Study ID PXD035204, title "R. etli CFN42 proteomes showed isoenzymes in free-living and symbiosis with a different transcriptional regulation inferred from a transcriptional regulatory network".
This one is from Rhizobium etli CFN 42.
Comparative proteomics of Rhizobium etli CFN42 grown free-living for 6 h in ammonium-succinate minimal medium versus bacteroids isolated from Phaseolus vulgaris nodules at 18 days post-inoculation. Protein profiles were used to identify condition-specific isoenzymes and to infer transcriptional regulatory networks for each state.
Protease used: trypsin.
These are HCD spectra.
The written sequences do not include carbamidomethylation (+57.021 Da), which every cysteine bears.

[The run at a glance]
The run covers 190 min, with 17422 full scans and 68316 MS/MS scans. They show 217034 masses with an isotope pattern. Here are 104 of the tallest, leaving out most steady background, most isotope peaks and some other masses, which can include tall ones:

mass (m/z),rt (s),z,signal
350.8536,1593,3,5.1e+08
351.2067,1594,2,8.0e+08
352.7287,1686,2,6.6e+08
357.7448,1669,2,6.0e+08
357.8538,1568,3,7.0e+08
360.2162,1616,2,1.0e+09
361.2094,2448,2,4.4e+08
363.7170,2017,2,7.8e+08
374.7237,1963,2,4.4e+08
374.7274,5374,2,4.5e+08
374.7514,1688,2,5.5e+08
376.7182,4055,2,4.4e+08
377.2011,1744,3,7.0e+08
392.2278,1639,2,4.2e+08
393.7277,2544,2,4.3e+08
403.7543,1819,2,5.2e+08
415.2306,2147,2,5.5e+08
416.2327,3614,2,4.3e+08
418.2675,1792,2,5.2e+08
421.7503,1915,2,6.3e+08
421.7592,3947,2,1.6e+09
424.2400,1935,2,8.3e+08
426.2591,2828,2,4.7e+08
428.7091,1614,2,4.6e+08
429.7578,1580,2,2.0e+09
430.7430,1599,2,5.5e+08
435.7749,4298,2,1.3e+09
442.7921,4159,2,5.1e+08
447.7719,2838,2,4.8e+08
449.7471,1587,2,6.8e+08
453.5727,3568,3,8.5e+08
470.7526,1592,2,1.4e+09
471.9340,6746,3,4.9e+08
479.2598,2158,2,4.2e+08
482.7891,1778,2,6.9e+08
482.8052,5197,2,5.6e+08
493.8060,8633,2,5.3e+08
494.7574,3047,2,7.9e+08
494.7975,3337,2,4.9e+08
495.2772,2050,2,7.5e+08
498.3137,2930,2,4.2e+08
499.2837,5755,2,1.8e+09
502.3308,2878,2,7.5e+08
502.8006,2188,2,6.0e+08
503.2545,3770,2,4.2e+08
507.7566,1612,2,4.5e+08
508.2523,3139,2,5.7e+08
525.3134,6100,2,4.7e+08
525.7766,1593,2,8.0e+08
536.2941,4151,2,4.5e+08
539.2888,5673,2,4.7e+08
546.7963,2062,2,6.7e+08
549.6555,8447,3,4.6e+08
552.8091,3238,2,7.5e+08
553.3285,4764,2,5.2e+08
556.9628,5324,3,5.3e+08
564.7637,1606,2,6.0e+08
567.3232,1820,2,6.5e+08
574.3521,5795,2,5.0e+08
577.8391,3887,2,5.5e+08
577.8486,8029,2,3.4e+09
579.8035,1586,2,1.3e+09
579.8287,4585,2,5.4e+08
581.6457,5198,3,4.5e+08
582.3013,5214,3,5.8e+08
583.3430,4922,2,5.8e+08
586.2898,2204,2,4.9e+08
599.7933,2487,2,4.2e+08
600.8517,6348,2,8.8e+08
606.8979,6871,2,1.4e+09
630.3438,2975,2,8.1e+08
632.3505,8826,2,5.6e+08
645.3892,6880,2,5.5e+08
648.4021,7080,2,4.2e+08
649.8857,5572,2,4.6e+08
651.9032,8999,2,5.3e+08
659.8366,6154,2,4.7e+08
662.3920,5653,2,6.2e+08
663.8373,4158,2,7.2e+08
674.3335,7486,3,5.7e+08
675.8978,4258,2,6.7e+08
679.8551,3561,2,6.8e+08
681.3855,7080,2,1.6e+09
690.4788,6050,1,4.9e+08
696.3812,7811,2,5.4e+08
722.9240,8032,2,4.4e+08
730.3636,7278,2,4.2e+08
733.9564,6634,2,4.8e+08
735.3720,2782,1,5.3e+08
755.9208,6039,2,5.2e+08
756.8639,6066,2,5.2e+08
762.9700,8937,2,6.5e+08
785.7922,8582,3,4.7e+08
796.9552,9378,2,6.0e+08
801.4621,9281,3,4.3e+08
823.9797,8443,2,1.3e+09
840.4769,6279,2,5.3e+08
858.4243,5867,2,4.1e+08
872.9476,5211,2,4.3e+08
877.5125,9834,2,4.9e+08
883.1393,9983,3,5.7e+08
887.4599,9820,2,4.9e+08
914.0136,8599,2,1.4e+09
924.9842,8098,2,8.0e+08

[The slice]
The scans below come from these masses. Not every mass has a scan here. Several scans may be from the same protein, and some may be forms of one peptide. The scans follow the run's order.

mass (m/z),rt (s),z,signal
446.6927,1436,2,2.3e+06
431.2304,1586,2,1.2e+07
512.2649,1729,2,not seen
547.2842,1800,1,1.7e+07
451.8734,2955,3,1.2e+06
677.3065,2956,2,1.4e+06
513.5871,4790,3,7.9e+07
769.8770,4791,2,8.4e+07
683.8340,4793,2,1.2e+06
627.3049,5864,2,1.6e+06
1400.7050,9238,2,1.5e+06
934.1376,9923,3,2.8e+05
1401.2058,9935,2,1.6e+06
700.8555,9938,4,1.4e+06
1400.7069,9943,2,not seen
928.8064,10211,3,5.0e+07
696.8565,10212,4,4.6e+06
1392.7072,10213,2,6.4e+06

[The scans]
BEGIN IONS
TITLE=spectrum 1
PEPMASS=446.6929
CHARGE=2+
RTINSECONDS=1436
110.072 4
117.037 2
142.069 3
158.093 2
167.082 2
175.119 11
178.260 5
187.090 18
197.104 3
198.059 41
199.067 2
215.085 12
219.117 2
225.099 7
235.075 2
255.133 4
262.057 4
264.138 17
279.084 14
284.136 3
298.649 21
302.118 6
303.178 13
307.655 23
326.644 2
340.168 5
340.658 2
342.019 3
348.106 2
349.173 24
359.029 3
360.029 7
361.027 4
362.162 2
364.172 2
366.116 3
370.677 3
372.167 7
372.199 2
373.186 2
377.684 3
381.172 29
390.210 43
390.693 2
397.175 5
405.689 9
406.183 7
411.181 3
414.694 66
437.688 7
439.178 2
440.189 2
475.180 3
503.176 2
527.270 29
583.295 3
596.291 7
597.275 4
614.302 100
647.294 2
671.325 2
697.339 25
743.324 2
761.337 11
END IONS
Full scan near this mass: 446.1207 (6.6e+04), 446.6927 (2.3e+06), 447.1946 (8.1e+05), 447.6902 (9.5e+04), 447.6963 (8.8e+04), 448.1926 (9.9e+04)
What each peak is:
175.12  y1
303.18  y3
390.21  y4
527.27  y5
264.14  y5^2
614.30  y6
307.66  y6^2
761.34  y7
381.17  y7^2
279.08  b2
366.12  b3
503.18  b4
158.09  y1-NH3
372.20  y4-H2O
373.19  y4-NH3
255.13  y5-H2O^2
596.29  y6-H2O
597.28  y6-NH3
298.65  y6-H2O^2
697.34  y7-CH4SO
743.32  y7-H2O
349.17  y7-CH4SO^2
372.17  y7-H2O^2
215.09  b2-CH4SO
302.12  b3-CH4SO
348.11  b3-H2O
439.18  b4-CH4SO
475.18  a4
414.69  parent-CH4SO^2
437.69  parent-H2O^2
197.10  internal-SH-CO
225.10  internal-SH
235.08  internal-M[Oxidation]S
110.07  imm H
Top candidate: MM[Oxidation]SHSGAR, 0.99
Source protein: DNA-directed RNA polymerase subunit beta' (rpoC, Q2K9M3)

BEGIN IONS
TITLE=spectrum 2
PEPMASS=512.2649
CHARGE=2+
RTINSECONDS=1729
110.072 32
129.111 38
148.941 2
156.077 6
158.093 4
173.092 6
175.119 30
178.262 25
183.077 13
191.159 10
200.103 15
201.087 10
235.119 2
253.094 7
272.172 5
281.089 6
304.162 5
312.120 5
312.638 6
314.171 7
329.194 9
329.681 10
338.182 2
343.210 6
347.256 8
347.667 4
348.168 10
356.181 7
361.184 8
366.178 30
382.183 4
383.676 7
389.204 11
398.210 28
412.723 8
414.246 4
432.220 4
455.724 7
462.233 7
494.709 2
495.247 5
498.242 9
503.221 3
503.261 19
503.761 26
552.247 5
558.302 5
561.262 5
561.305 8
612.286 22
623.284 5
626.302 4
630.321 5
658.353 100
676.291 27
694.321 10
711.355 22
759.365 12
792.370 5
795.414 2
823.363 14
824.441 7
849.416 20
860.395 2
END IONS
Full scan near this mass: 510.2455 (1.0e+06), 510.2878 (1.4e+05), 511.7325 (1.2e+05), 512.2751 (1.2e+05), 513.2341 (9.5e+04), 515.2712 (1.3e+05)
What each peak is:
175.12  y1
304.16  y2
361.18  y3
462.23  y4
561.31  y5
658.35  y6
329.68  y6^2
795.41  y7
398.21  y7^2
455.72  y8^2
366.18  b3
849.42  b8
158.09  y1-NH3
389.20  y7-H2O^2
348.17  b3-H2O
338.18  a3
503.26  parent-H2O^2
235.12  internal-HP
253.09  internal-DH
110.07  imm H
Top candidate: IDHPVTGER, 0.99
Source protein: DNA-directed RNA polymerase subunit beta' (rpoC, Q2K9M3)

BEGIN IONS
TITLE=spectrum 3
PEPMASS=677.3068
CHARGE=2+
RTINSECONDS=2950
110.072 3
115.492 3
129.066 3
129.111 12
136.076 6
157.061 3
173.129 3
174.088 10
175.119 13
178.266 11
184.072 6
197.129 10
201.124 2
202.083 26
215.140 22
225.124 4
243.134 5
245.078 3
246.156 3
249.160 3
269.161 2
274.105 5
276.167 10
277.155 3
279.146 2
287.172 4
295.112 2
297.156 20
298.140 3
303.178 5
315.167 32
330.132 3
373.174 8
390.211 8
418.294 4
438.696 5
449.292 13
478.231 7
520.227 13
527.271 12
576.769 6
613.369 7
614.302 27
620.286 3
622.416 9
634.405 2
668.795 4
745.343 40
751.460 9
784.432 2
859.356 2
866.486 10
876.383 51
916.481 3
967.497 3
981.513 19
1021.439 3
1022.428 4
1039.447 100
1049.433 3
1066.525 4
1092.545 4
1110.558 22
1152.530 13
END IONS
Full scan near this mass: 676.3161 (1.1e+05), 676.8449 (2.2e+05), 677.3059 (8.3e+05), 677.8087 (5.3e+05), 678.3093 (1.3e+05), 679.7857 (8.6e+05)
Relative to scan 1, the neutral mass is about 461.23 Da heavier. Shared peaks include that scan's y1, y3, y4, y5 and y6.
What each peak is:
175.12  y1
246.16  y2
303.18  y3
390.21  y4
527.27  y5
614.30  y6
745.34  y7
373.17  y7^2
876.38  y8
438.70  y8^2
1039.45  y9
520.23  y9^2
1152.53  y10
576.77  y10^2
620.29  y11^2
202.08  b2
315.17  b3
478.23  b4
859.36  y8-NH3
1021.44  y9-H2O
1022.43  y9-NH3
184.07  b2-H2O
297.16  b3-H2O
298.14  b3-NH3
174.09  a2
287.17  a3
668.80  parent-NH3^2
129.07  internal-GA
173.13  internal-SI-CO
201.12  internal-SI
249.16  internal-IY-CO
277.16  internal-IY
295.11  internal-YM
110.07  imm H
136.08  imm Y
Top candidate: NSIYMMSHSGAR, 0.99
Source protein: DNA-directed RNA polymerase subunit beta' (rpoC, Q2K9M3)

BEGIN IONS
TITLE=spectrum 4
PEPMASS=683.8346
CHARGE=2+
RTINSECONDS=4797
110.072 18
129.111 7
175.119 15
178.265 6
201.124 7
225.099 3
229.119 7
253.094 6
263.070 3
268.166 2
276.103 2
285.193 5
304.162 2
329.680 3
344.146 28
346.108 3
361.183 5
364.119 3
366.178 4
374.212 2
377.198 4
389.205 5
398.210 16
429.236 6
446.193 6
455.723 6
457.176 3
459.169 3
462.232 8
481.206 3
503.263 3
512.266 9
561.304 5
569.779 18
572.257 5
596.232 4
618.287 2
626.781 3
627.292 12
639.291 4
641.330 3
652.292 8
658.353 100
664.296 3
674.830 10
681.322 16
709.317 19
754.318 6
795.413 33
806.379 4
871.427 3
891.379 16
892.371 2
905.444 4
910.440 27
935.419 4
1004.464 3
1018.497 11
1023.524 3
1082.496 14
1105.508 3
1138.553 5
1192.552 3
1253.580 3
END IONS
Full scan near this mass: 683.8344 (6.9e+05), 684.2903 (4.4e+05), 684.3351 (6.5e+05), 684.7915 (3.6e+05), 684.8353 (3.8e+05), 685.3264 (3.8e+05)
Relative to scan 2, this peptide measures about 343.14 Da heavier. The peaks in common include scan 2's y3, y4, y5, y6, y6^2, y7, y7^2 and y8^2. Shifted by that mass: that scan's b3 to 709.32 (b6 here), b8 to 1192.55 (b11 here).
What each peak is:
175.12  y1
304.16  y2
361.18  y3
462.23  y4
561.30  y5
658.35  y6
329.68  y6^2
795.41  y7
398.21  y7^2
910.44  y8
455.72  y8^2
1023.52  y9
512.27  y9^2
1138.55  y10
569.78  y10^2
1253.58  y11
627.29  y11^2
229.12  b2
344.15  b3
572.26  b5
709.32  b6
905.44  b8
1192.55  b11
641.33  y6-NH3
389.21  y7-H2O^2
503.26  y9-H2O^2
618.29  y11-H2O^2
201.12  a2
681.32  a6
674.83  parent-H2O^2
225.10  internal-DH-CO
253.09  internal-DH
366.18  internal-IDH
481.21  internal-DIDH
110.07  imm H
Top candidate: LDDIDHPVTGER, 0.99
Source protein: DNA-directed RNA polymerase subunit beta' (rpoC, Q2K9M3)

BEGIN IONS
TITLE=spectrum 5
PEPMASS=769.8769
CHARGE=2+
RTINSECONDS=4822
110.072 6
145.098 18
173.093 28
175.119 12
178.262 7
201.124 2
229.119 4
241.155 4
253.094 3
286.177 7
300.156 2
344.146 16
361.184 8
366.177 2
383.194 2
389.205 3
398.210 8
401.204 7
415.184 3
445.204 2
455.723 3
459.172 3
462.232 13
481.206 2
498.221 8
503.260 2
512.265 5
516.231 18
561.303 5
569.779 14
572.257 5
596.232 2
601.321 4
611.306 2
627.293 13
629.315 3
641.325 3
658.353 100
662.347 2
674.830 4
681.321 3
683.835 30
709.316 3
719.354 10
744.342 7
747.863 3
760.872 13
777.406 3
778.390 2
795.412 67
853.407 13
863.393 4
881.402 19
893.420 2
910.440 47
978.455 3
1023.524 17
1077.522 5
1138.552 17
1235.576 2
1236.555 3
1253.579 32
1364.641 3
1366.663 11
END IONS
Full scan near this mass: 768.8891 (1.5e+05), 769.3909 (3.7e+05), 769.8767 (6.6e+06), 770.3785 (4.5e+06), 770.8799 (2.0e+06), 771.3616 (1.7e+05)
Relative to scan 4, the neutral mass is about 172.08 Da heavier. Shared peaks include that scan's y8, y8^2, y9, y9^2, y10, y10^2, y11 and y11^2. Moved by the same mass: that scan's b2 to 401.20 (b4 here), b3 to 516.23 (b5 here), b5 to 744.34 (b7 here), b6 to 881.40 (b8 here), b8 to 1077.52 (b10 here).
What each peak is:
175.12  y1
361.18  y3
462.23  y4
561.30  y5
658.35  y6
795.41  y7
398.21  y7^2
910.44  y8
455.72  y8^2
1023.52  y9
512.27  y9^2
1138.55  y10
569.78  y10^2
1253.58  y11
627.29  y11^2
1366.66  y12
683.84  y12^2
719.35  y13^2
173.09  b2
286.18  b3
401.20  b4
516.23  b5
629.32  b6
744.34  b7
881.40  b8
978.46  b9
1077.52  b10
1364.64  b13
445.20  y4-NH3
641.33  y6-NH3
777.41  y7-H2O
778.39  y7-NH3
389.21  y7-H2O^2
893.42  y8-NH3
503.26  y9-H2O^2
1236.56  y11-NH3
674.83  y12-H2O^2
383.19  b4-H2O
498.22  b5-H2O
611.31  b6-H2O
863.39  b8-H2O
145.10  a2
601.32  a6
853.41  a8
760.87  parent-H2O^2
201.12  internal-VT
229.12  internal-LD
253.09  internal-DH
300.16  internal-ALD
344.15  internal-LDD
366.18  internal-IDH
415.18  internal-ALDD
459.17  internal-DDID
481.21  internal-DIDH
110.07  imm H
Top candidate: TALDDIDHPVTGER, 0.99
Source protein: DNA-directed RNA polymerase subunit beta' (rpoC, Q2K9M3)

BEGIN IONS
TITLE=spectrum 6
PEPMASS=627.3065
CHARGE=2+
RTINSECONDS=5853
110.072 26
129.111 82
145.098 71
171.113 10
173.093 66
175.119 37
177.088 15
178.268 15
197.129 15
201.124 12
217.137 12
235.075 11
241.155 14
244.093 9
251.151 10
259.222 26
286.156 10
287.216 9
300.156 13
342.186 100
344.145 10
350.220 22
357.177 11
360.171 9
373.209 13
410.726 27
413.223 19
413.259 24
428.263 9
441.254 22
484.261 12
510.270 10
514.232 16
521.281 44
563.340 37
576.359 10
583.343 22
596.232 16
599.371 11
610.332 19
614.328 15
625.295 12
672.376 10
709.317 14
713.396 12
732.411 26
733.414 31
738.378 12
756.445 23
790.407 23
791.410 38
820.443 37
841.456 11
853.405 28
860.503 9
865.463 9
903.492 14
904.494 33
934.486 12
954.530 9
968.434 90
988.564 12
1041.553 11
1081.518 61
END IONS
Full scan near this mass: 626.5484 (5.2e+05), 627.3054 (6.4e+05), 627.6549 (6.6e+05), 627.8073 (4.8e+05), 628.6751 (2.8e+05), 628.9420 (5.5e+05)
Relative to scan 5, this peptide measures about 285.14 Da lighter. Shared peaks include scan 5's b2. Shifted by that mass: scan 5's y4 to 177.09 (y2 here), y6 to 373.21 (y4 here), y7 to 510.27 (y5 here), y8 to 625.30 (y6 here), y9 to 738.38 (y7 here).
What each peak is:
177.09  y2
373.21  y4
510.27  y5
625.30  y6
738.38  y7
853.41  y8
968.43  y9
1081.52  y10
173.09  b2
145.10  a2
300.16  internal-ALD
344.15  internal-LDD
110.07  imm H
Top candidate: TALDDIDHPVTG, 0.99
Source protein: DNA-directed RNA polymerase subunit beta' (rpoC, Q2K9M3)

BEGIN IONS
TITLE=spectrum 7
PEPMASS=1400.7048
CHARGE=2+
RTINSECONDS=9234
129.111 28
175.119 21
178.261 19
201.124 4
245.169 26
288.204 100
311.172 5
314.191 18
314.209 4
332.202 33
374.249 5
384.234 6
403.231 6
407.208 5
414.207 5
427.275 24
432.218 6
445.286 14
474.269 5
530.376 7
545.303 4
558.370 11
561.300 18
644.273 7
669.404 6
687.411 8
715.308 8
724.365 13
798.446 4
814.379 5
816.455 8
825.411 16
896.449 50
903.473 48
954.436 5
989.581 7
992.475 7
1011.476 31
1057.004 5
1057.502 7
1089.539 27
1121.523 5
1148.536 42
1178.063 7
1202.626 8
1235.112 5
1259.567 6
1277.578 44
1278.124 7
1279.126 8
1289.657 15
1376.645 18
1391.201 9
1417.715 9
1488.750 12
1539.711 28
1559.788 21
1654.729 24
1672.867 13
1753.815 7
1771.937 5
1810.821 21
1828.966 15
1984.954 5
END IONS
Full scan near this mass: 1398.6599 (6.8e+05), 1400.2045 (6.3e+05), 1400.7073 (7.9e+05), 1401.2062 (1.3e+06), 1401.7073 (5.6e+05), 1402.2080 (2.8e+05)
What each peak is:
175.12  y1
407.21  y3
903.47  y8
1089.54  y10
1202.63  y11
1289.66  y12
1417.72  y13
1488.75  y14
1559.79  y15
1672.87  y16
1771.94  y17
1828.97  y18
954.44  b10-H2O
311.17  internal-PVN
644.27  internal-PVNM[Oxidation]GE
Top candidate: GTPVNM[Oxidation]GEAVGVIAAQSIGEPGTQLTMR, 0.90
Source protein: DNA-directed RNA polymerase subunit beta' (rpoC, Q2K9M3)

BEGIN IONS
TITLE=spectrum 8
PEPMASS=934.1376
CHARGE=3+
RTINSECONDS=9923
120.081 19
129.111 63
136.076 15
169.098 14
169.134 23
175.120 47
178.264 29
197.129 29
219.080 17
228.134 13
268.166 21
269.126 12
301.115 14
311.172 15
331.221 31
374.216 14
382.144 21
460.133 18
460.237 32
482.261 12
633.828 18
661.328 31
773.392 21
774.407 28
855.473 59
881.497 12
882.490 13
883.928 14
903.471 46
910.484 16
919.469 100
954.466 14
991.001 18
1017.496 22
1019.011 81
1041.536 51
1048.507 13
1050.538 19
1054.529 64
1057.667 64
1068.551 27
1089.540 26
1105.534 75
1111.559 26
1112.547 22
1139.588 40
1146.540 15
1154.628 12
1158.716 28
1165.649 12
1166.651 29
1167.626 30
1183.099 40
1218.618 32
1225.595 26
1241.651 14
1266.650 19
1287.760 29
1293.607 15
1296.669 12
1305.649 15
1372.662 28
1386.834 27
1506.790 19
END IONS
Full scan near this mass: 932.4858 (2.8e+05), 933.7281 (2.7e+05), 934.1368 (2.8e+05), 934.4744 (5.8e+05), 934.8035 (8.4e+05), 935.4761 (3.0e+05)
What each peak is:
175.12  y1
919.47  y8
460.24  y8^2
1048.51  y9
1105.53  y10
1218.62  y11
1305.65  y12
1112.55  b12
1296.67  b14
855.47  y8-CH4SO
1041.54  y10-CH4SO
1241.65  y12-CH4SO
228.13  a3
311.17  internal-PVN
Top candidate: GTPVNMGEAVGVIAAQSIGEPGTQLTM[Oxidation]R, 0.90
Source protein: DNA-directed RNA polymerase subunit beta' (rpoC, Q2K9M3)

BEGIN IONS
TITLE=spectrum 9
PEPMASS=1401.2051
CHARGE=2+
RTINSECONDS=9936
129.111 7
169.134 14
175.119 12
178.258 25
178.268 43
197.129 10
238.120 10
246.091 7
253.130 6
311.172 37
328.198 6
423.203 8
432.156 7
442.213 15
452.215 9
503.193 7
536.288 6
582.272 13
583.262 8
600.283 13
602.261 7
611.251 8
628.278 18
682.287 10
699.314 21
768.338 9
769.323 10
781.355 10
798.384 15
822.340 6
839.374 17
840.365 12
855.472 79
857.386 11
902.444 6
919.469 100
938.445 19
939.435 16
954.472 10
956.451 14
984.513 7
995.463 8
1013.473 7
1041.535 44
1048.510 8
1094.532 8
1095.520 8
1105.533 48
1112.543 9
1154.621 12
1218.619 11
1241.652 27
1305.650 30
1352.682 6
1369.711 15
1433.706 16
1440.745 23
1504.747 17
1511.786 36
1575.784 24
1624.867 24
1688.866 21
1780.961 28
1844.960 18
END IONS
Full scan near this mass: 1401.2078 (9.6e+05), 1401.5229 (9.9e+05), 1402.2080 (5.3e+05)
What each peak is:
175.12  y1
423.20  y3
536.29  y4
919.47  y8
1048.51  y9
1105.53  y10
1218.62  y11
1305.65  y12
1433.71  y13
1504.75  y14
1575.78  y15
1688.87  y16
1844.96  y18
600.28  b6
857.39  b9
956.45  b10
1013.47  b11
1112.54  b12
855.47  y8-CH4SO
902.44  y8-NH3
984.51  y9-CH4SO
1041.54  y10-CH4SO
1154.62  y11-CH4SO
1241.65  y12-CH4SO
1369.71  y13-CH4SO
1440.75  y14-CH4SO
1511.79  y15-CH4SO
1624.87  y16-CH4SO
1780.96  y18-CH4SO
238.12  b3-H2O
452.22  b5-NH3
582.27  b6-H2O
583.26  b6-NH3
768.34  b8-H2O
769.32  b8-NH3
839.37  b9-H2O
840.37  b9-NH3
938.45  b10-H2O
939.44  b10-NH3
995.46  b11-H2O
1094.53  b12-H2O
1095.52  b12-NH3
169.13  internal-PV-CO
197.13  internal-PV
246.09  internal-NM
311.17  internal-PVN
432.16  internal-NMGE
442.21  internal-PVNM
628.28  internal-PVNMGE
Top candidate: GTPVNMGEAVGVIAAQSIGEPGTQLTM[Oxidation]R selected as M+1, 0.99
Source protein: DNA-directed RNA polymerase subunit beta' (rpoC, Q2K9M3)

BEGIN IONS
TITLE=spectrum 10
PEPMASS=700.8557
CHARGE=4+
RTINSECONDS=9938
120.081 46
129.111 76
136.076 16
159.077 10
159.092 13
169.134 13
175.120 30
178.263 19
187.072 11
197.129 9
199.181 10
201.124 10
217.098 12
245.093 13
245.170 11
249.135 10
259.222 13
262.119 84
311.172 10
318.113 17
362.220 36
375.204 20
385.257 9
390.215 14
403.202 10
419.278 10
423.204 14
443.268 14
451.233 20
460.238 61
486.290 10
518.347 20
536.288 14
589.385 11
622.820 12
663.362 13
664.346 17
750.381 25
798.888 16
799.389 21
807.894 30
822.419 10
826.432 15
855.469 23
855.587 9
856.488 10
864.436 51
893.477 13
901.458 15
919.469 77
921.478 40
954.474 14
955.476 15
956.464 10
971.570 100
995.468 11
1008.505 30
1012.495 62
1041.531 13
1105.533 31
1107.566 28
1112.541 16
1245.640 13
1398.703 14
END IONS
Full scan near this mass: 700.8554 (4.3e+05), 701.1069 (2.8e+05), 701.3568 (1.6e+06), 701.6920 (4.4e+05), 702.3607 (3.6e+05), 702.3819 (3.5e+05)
The same neutral mass as scan 8, at another charge and at about the same time. Recurring here: that scan's b12, y1, y8, y8^2 and y10.
What each peak is:
175.12  y1
423.20  y3
536.29  y4
664.35  y5
822.42  y7
919.47  y8
460.24  y8^2
1105.53  y10
159.08  b2
1112.54  b12
403.20  y7-NH3^2
855.47  y8-CH4SO
901.46  y8-H2O
1041.53  y10-CH4SO
451.23  b5-H2O
995.47  b11-H2O
311.17  internal-PVN
318.11  internal-MGE
Top candidate: GTPVNMGEAVGVIAAQSIGEPGTQLTM[Oxidation]R, 0.90
Source protein: DNA-directed RNA polymerase subunit beta' (rpoC, Q2K9M3)
Further peaks fit a co-eluting peptide: FNIIDTPGHVDFTIEVER, 3+, precursor 701.36. Ions: b2 262.12, b3 375.20, y7 893.48, y8 1008.51, y9 1107.57, y12 1398.70

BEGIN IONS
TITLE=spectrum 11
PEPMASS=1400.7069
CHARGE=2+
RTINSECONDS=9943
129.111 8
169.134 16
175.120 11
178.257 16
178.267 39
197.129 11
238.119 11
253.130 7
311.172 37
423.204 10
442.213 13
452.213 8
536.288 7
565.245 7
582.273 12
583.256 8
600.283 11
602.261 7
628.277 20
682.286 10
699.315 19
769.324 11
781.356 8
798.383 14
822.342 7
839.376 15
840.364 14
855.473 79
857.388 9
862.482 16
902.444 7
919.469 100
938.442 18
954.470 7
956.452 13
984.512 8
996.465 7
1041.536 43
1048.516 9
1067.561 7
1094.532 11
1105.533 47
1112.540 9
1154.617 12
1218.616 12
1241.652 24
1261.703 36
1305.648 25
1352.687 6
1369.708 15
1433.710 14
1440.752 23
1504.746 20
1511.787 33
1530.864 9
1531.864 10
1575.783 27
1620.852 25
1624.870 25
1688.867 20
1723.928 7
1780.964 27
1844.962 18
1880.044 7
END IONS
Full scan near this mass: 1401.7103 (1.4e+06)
The same neutral mass as scan 10, at another charge and at about the same time. The peaks in common include scan 10's b12, y1, y3, y4, y8 and y10.
What each peak is:
175.12  y1
423.20  y3
536.29  y4
919.47  y8
1048.52  y9
1105.53  y10
1218.62  y11
1305.65  y12
1433.71  y13
1504.75  y14
1575.78  y15
1688.87  y16
1844.96  y18
600.28  b6
857.39  b9
956.45  b10
1112.54  b12
855.47  y8-CH4SO
902.44  y8-NH3
984.51  y9-CH4SO
1041.54  y10-CH4SO
1154.62  y11-CH4SO
1241.65  y12-CH4SO
1369.71  y13-CH4SO
1440.75  y14-CH4SO
1511.79  y15-CH4SO
1624.87  y16-CH4SO
1723.93  y17-CH4SO
1780.96  y18-CH4SO
238.12  b3-H2O
452.21  b5-NH3
582.27  b6-H2O
583.26  b6-NH3
769.32  b8-NH3
839.38  b9-H2O
840.36  b9-NH3
938.44  b10-H2O
1094.53  b12-H2O
169.13  internal-PV-CO
197.13  internal-PV
311.17  internal-PVN
442.21  internal-PVNM
628.28  internal-PVNMGE
Top candidate: GTPVNMGEAVGVIAAQSIGEPGTQLTM[Oxidation]R, 0.99
Source protein: DNA-directed RNA polymerase subunit beta' (rpoC, Q2K9M3)

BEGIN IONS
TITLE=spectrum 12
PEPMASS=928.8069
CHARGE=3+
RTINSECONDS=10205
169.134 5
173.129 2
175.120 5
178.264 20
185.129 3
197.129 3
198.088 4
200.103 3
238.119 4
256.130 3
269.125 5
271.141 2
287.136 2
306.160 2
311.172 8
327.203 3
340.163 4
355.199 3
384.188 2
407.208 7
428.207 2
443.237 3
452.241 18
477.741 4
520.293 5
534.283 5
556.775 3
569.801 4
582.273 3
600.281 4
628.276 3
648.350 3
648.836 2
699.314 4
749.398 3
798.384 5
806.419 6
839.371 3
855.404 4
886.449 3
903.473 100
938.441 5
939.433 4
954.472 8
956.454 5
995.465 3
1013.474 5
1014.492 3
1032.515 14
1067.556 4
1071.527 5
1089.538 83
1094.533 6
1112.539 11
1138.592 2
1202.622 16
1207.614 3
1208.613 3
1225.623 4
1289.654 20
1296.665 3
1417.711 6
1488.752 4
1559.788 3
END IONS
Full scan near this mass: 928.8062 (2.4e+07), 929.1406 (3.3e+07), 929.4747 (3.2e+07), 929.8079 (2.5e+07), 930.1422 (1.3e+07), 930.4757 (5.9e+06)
Against scan 8, this peptide measures about 15.99 Da lighter. The peaks in common include scan 8's b12, b14 and y1. Shifted by that mass, divided by the ion's charge: that scan's y8 to 903.47, y8^2 to 452.24, y9 to 1032.52, y10 to 1089.54, y11 to 1202.62.
What each peak is:
175.12  y1
306.16  y2
407.21  y3
520.29  y4
648.35  y5
749.40  y6
806.42  y7
903.47  y8
452.24  y8^2
1032.52  y9
1089.54  y10
1202.62  y11
1289.65  y12
1417.71  y13
1488.75  y14
1559.79  y15
256.13  b3
355.20  b4
600.28  b6
956.45  b10
1013.47  b11
1112.54  b12
1225.62  b13
1296.67  b14
886.45  y8-NH3
443.24  y8-H2O^2
1071.53  y10-H2O
238.12  b3-H2O
582.27  b6-H2O
839.37  b9-H2O
938.44  b10-H2O
939.43  b10-NH3
995.47  b11-H2O
1094.53  b12-H2O
1207.61  b13-H2O
327.20  a4
169.13  internal-PV-CO
185.13  internal-IA
197.13  internal-PV
200.10  internal-AQ
269.13  internal-AQS-H2O
271.14  internal-AAQ
287.14  internal-AQS
311.17  internal-PVN
384.19  internal-PGTQ
628.28  internal-PVNMGE
1208.61  b13-H2O+i
Top candidate: GTPVNMGEAVGVIAAQSIGEPGTQLTMR, 0.99
Source protein: DNA-directed RNA polymerase subunit beta' (rpoC, Q2K9M3)

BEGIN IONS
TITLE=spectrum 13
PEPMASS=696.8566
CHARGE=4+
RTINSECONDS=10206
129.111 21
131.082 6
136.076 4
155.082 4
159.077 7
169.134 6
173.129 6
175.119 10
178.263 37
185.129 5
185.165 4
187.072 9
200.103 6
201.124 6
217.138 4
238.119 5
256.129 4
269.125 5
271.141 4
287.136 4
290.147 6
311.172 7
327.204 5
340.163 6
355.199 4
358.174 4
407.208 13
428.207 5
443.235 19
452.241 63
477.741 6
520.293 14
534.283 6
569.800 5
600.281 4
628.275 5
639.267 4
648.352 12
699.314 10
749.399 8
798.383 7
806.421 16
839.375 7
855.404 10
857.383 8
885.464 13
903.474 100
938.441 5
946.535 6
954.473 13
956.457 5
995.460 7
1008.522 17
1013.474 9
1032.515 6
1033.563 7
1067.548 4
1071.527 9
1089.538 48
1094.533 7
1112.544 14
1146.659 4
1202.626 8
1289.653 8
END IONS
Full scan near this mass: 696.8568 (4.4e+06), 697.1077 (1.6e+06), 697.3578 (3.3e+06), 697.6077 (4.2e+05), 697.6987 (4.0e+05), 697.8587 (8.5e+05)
Same neutral mass as scan 12, at another charge and at about the same time. The peaks in common include scan 12's y6, y7, y8, y8^2, y9, y10, y11 and y12.
What each peak is:
175.12  y1
407.21  y3
520.29  y4
648.35  y5
749.40  y6
806.42  y7
903.47  y8
452.24  y8^2
1032.52  y9
1089.54  y10
1202.63  y11
1289.65  y12
159.08  b2
256.13  b3
355.20  b4
600.28  b6
857.38  b9
956.46  b10
1013.47  b11
1112.54  b12
885.46  y8-H2O
443.24  y8-H2O^2
1071.53  y10-H2O
238.12  b3-H2O
839.38  b9-H2O
938.44  b10-H2O
995.46  b11-H2O
1094.53  b12-H2O
131.08  a2
327.20  a4
155.08  internal-PG
173.13  internal-SI-CO
185.13  internal-IA
187.07  internal-GE
200.10  internal-AQ
201.12  internal-SI
269.13  internal-AQS-H2O
271.14  internal-AAQ
287.14  internal-AQS
311.17  internal-PVN
358.17  internal-AAQS
628.28  internal-PVNMGE
Top candidate: GTPVNMGEAVGVIAAQSIGEPGTQLTMR, 0.99
Source protein: DNA-directed RNA polymerase subunit beta' (rpoC, Q2K9M3)

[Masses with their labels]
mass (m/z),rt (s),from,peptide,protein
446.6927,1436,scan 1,MM[Oxidation]SHSGAR,rpoC
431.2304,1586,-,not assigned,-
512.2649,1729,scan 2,IDHPVTGER,rpoC
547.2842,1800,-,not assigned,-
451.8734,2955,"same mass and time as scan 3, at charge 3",NSIYMMSHSGAR,rpoC
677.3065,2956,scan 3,NSIYMMSHSGAR,rpoC
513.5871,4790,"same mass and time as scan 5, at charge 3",TALDDIDHPVTGER,rpoC
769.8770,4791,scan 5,TALDDIDHPVTGER,rpoC
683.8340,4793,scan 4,LDDIDHPVTGER,rpoC
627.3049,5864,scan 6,TALDDIDHPVTG,rpoC
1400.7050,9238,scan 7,GTPVNM[Oxidation]GEAVGVIAAQSIGEPGTQLTMR,rpoC
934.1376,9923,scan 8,GTPVNMGEAVGVIAAQSIGEPGTQLTM[Oxidation]R,rpoC
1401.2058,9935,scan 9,GTPVNMGEAVGVIAAQSIGEPGTQLTM[Oxidation]R selected as M+1,rpoC
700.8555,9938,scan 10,GTPVNMGEAVGVIAAQSIGEPGTQLTM[Oxidation]R,rpoC
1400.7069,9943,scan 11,GTPVNMGEAVGVIAAQSIGEPGTQLTM[Oxidation]R,rpoC
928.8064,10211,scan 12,GTPVNMGEAVGVIAAQSIGEPGTQLTMR,rpoC
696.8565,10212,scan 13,GTPVNMGEAVGVIAAQSIGEPGTQLTMR,rpoC
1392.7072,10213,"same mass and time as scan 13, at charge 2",GTPVNMGEAVGVIAAQSIGEPGTQLTMR,rpoC

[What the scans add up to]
- Scans 1, 2, 3, 4, 5, 6, 7, 8, 9, 10, 11, 12 and 13: 7 peptides of DNA-directed RNA polymerase subunit beta' (rpoC, Q2K9M3). These scans cover residues 717-728, 840-853 and 903-930 of its 1402 residues.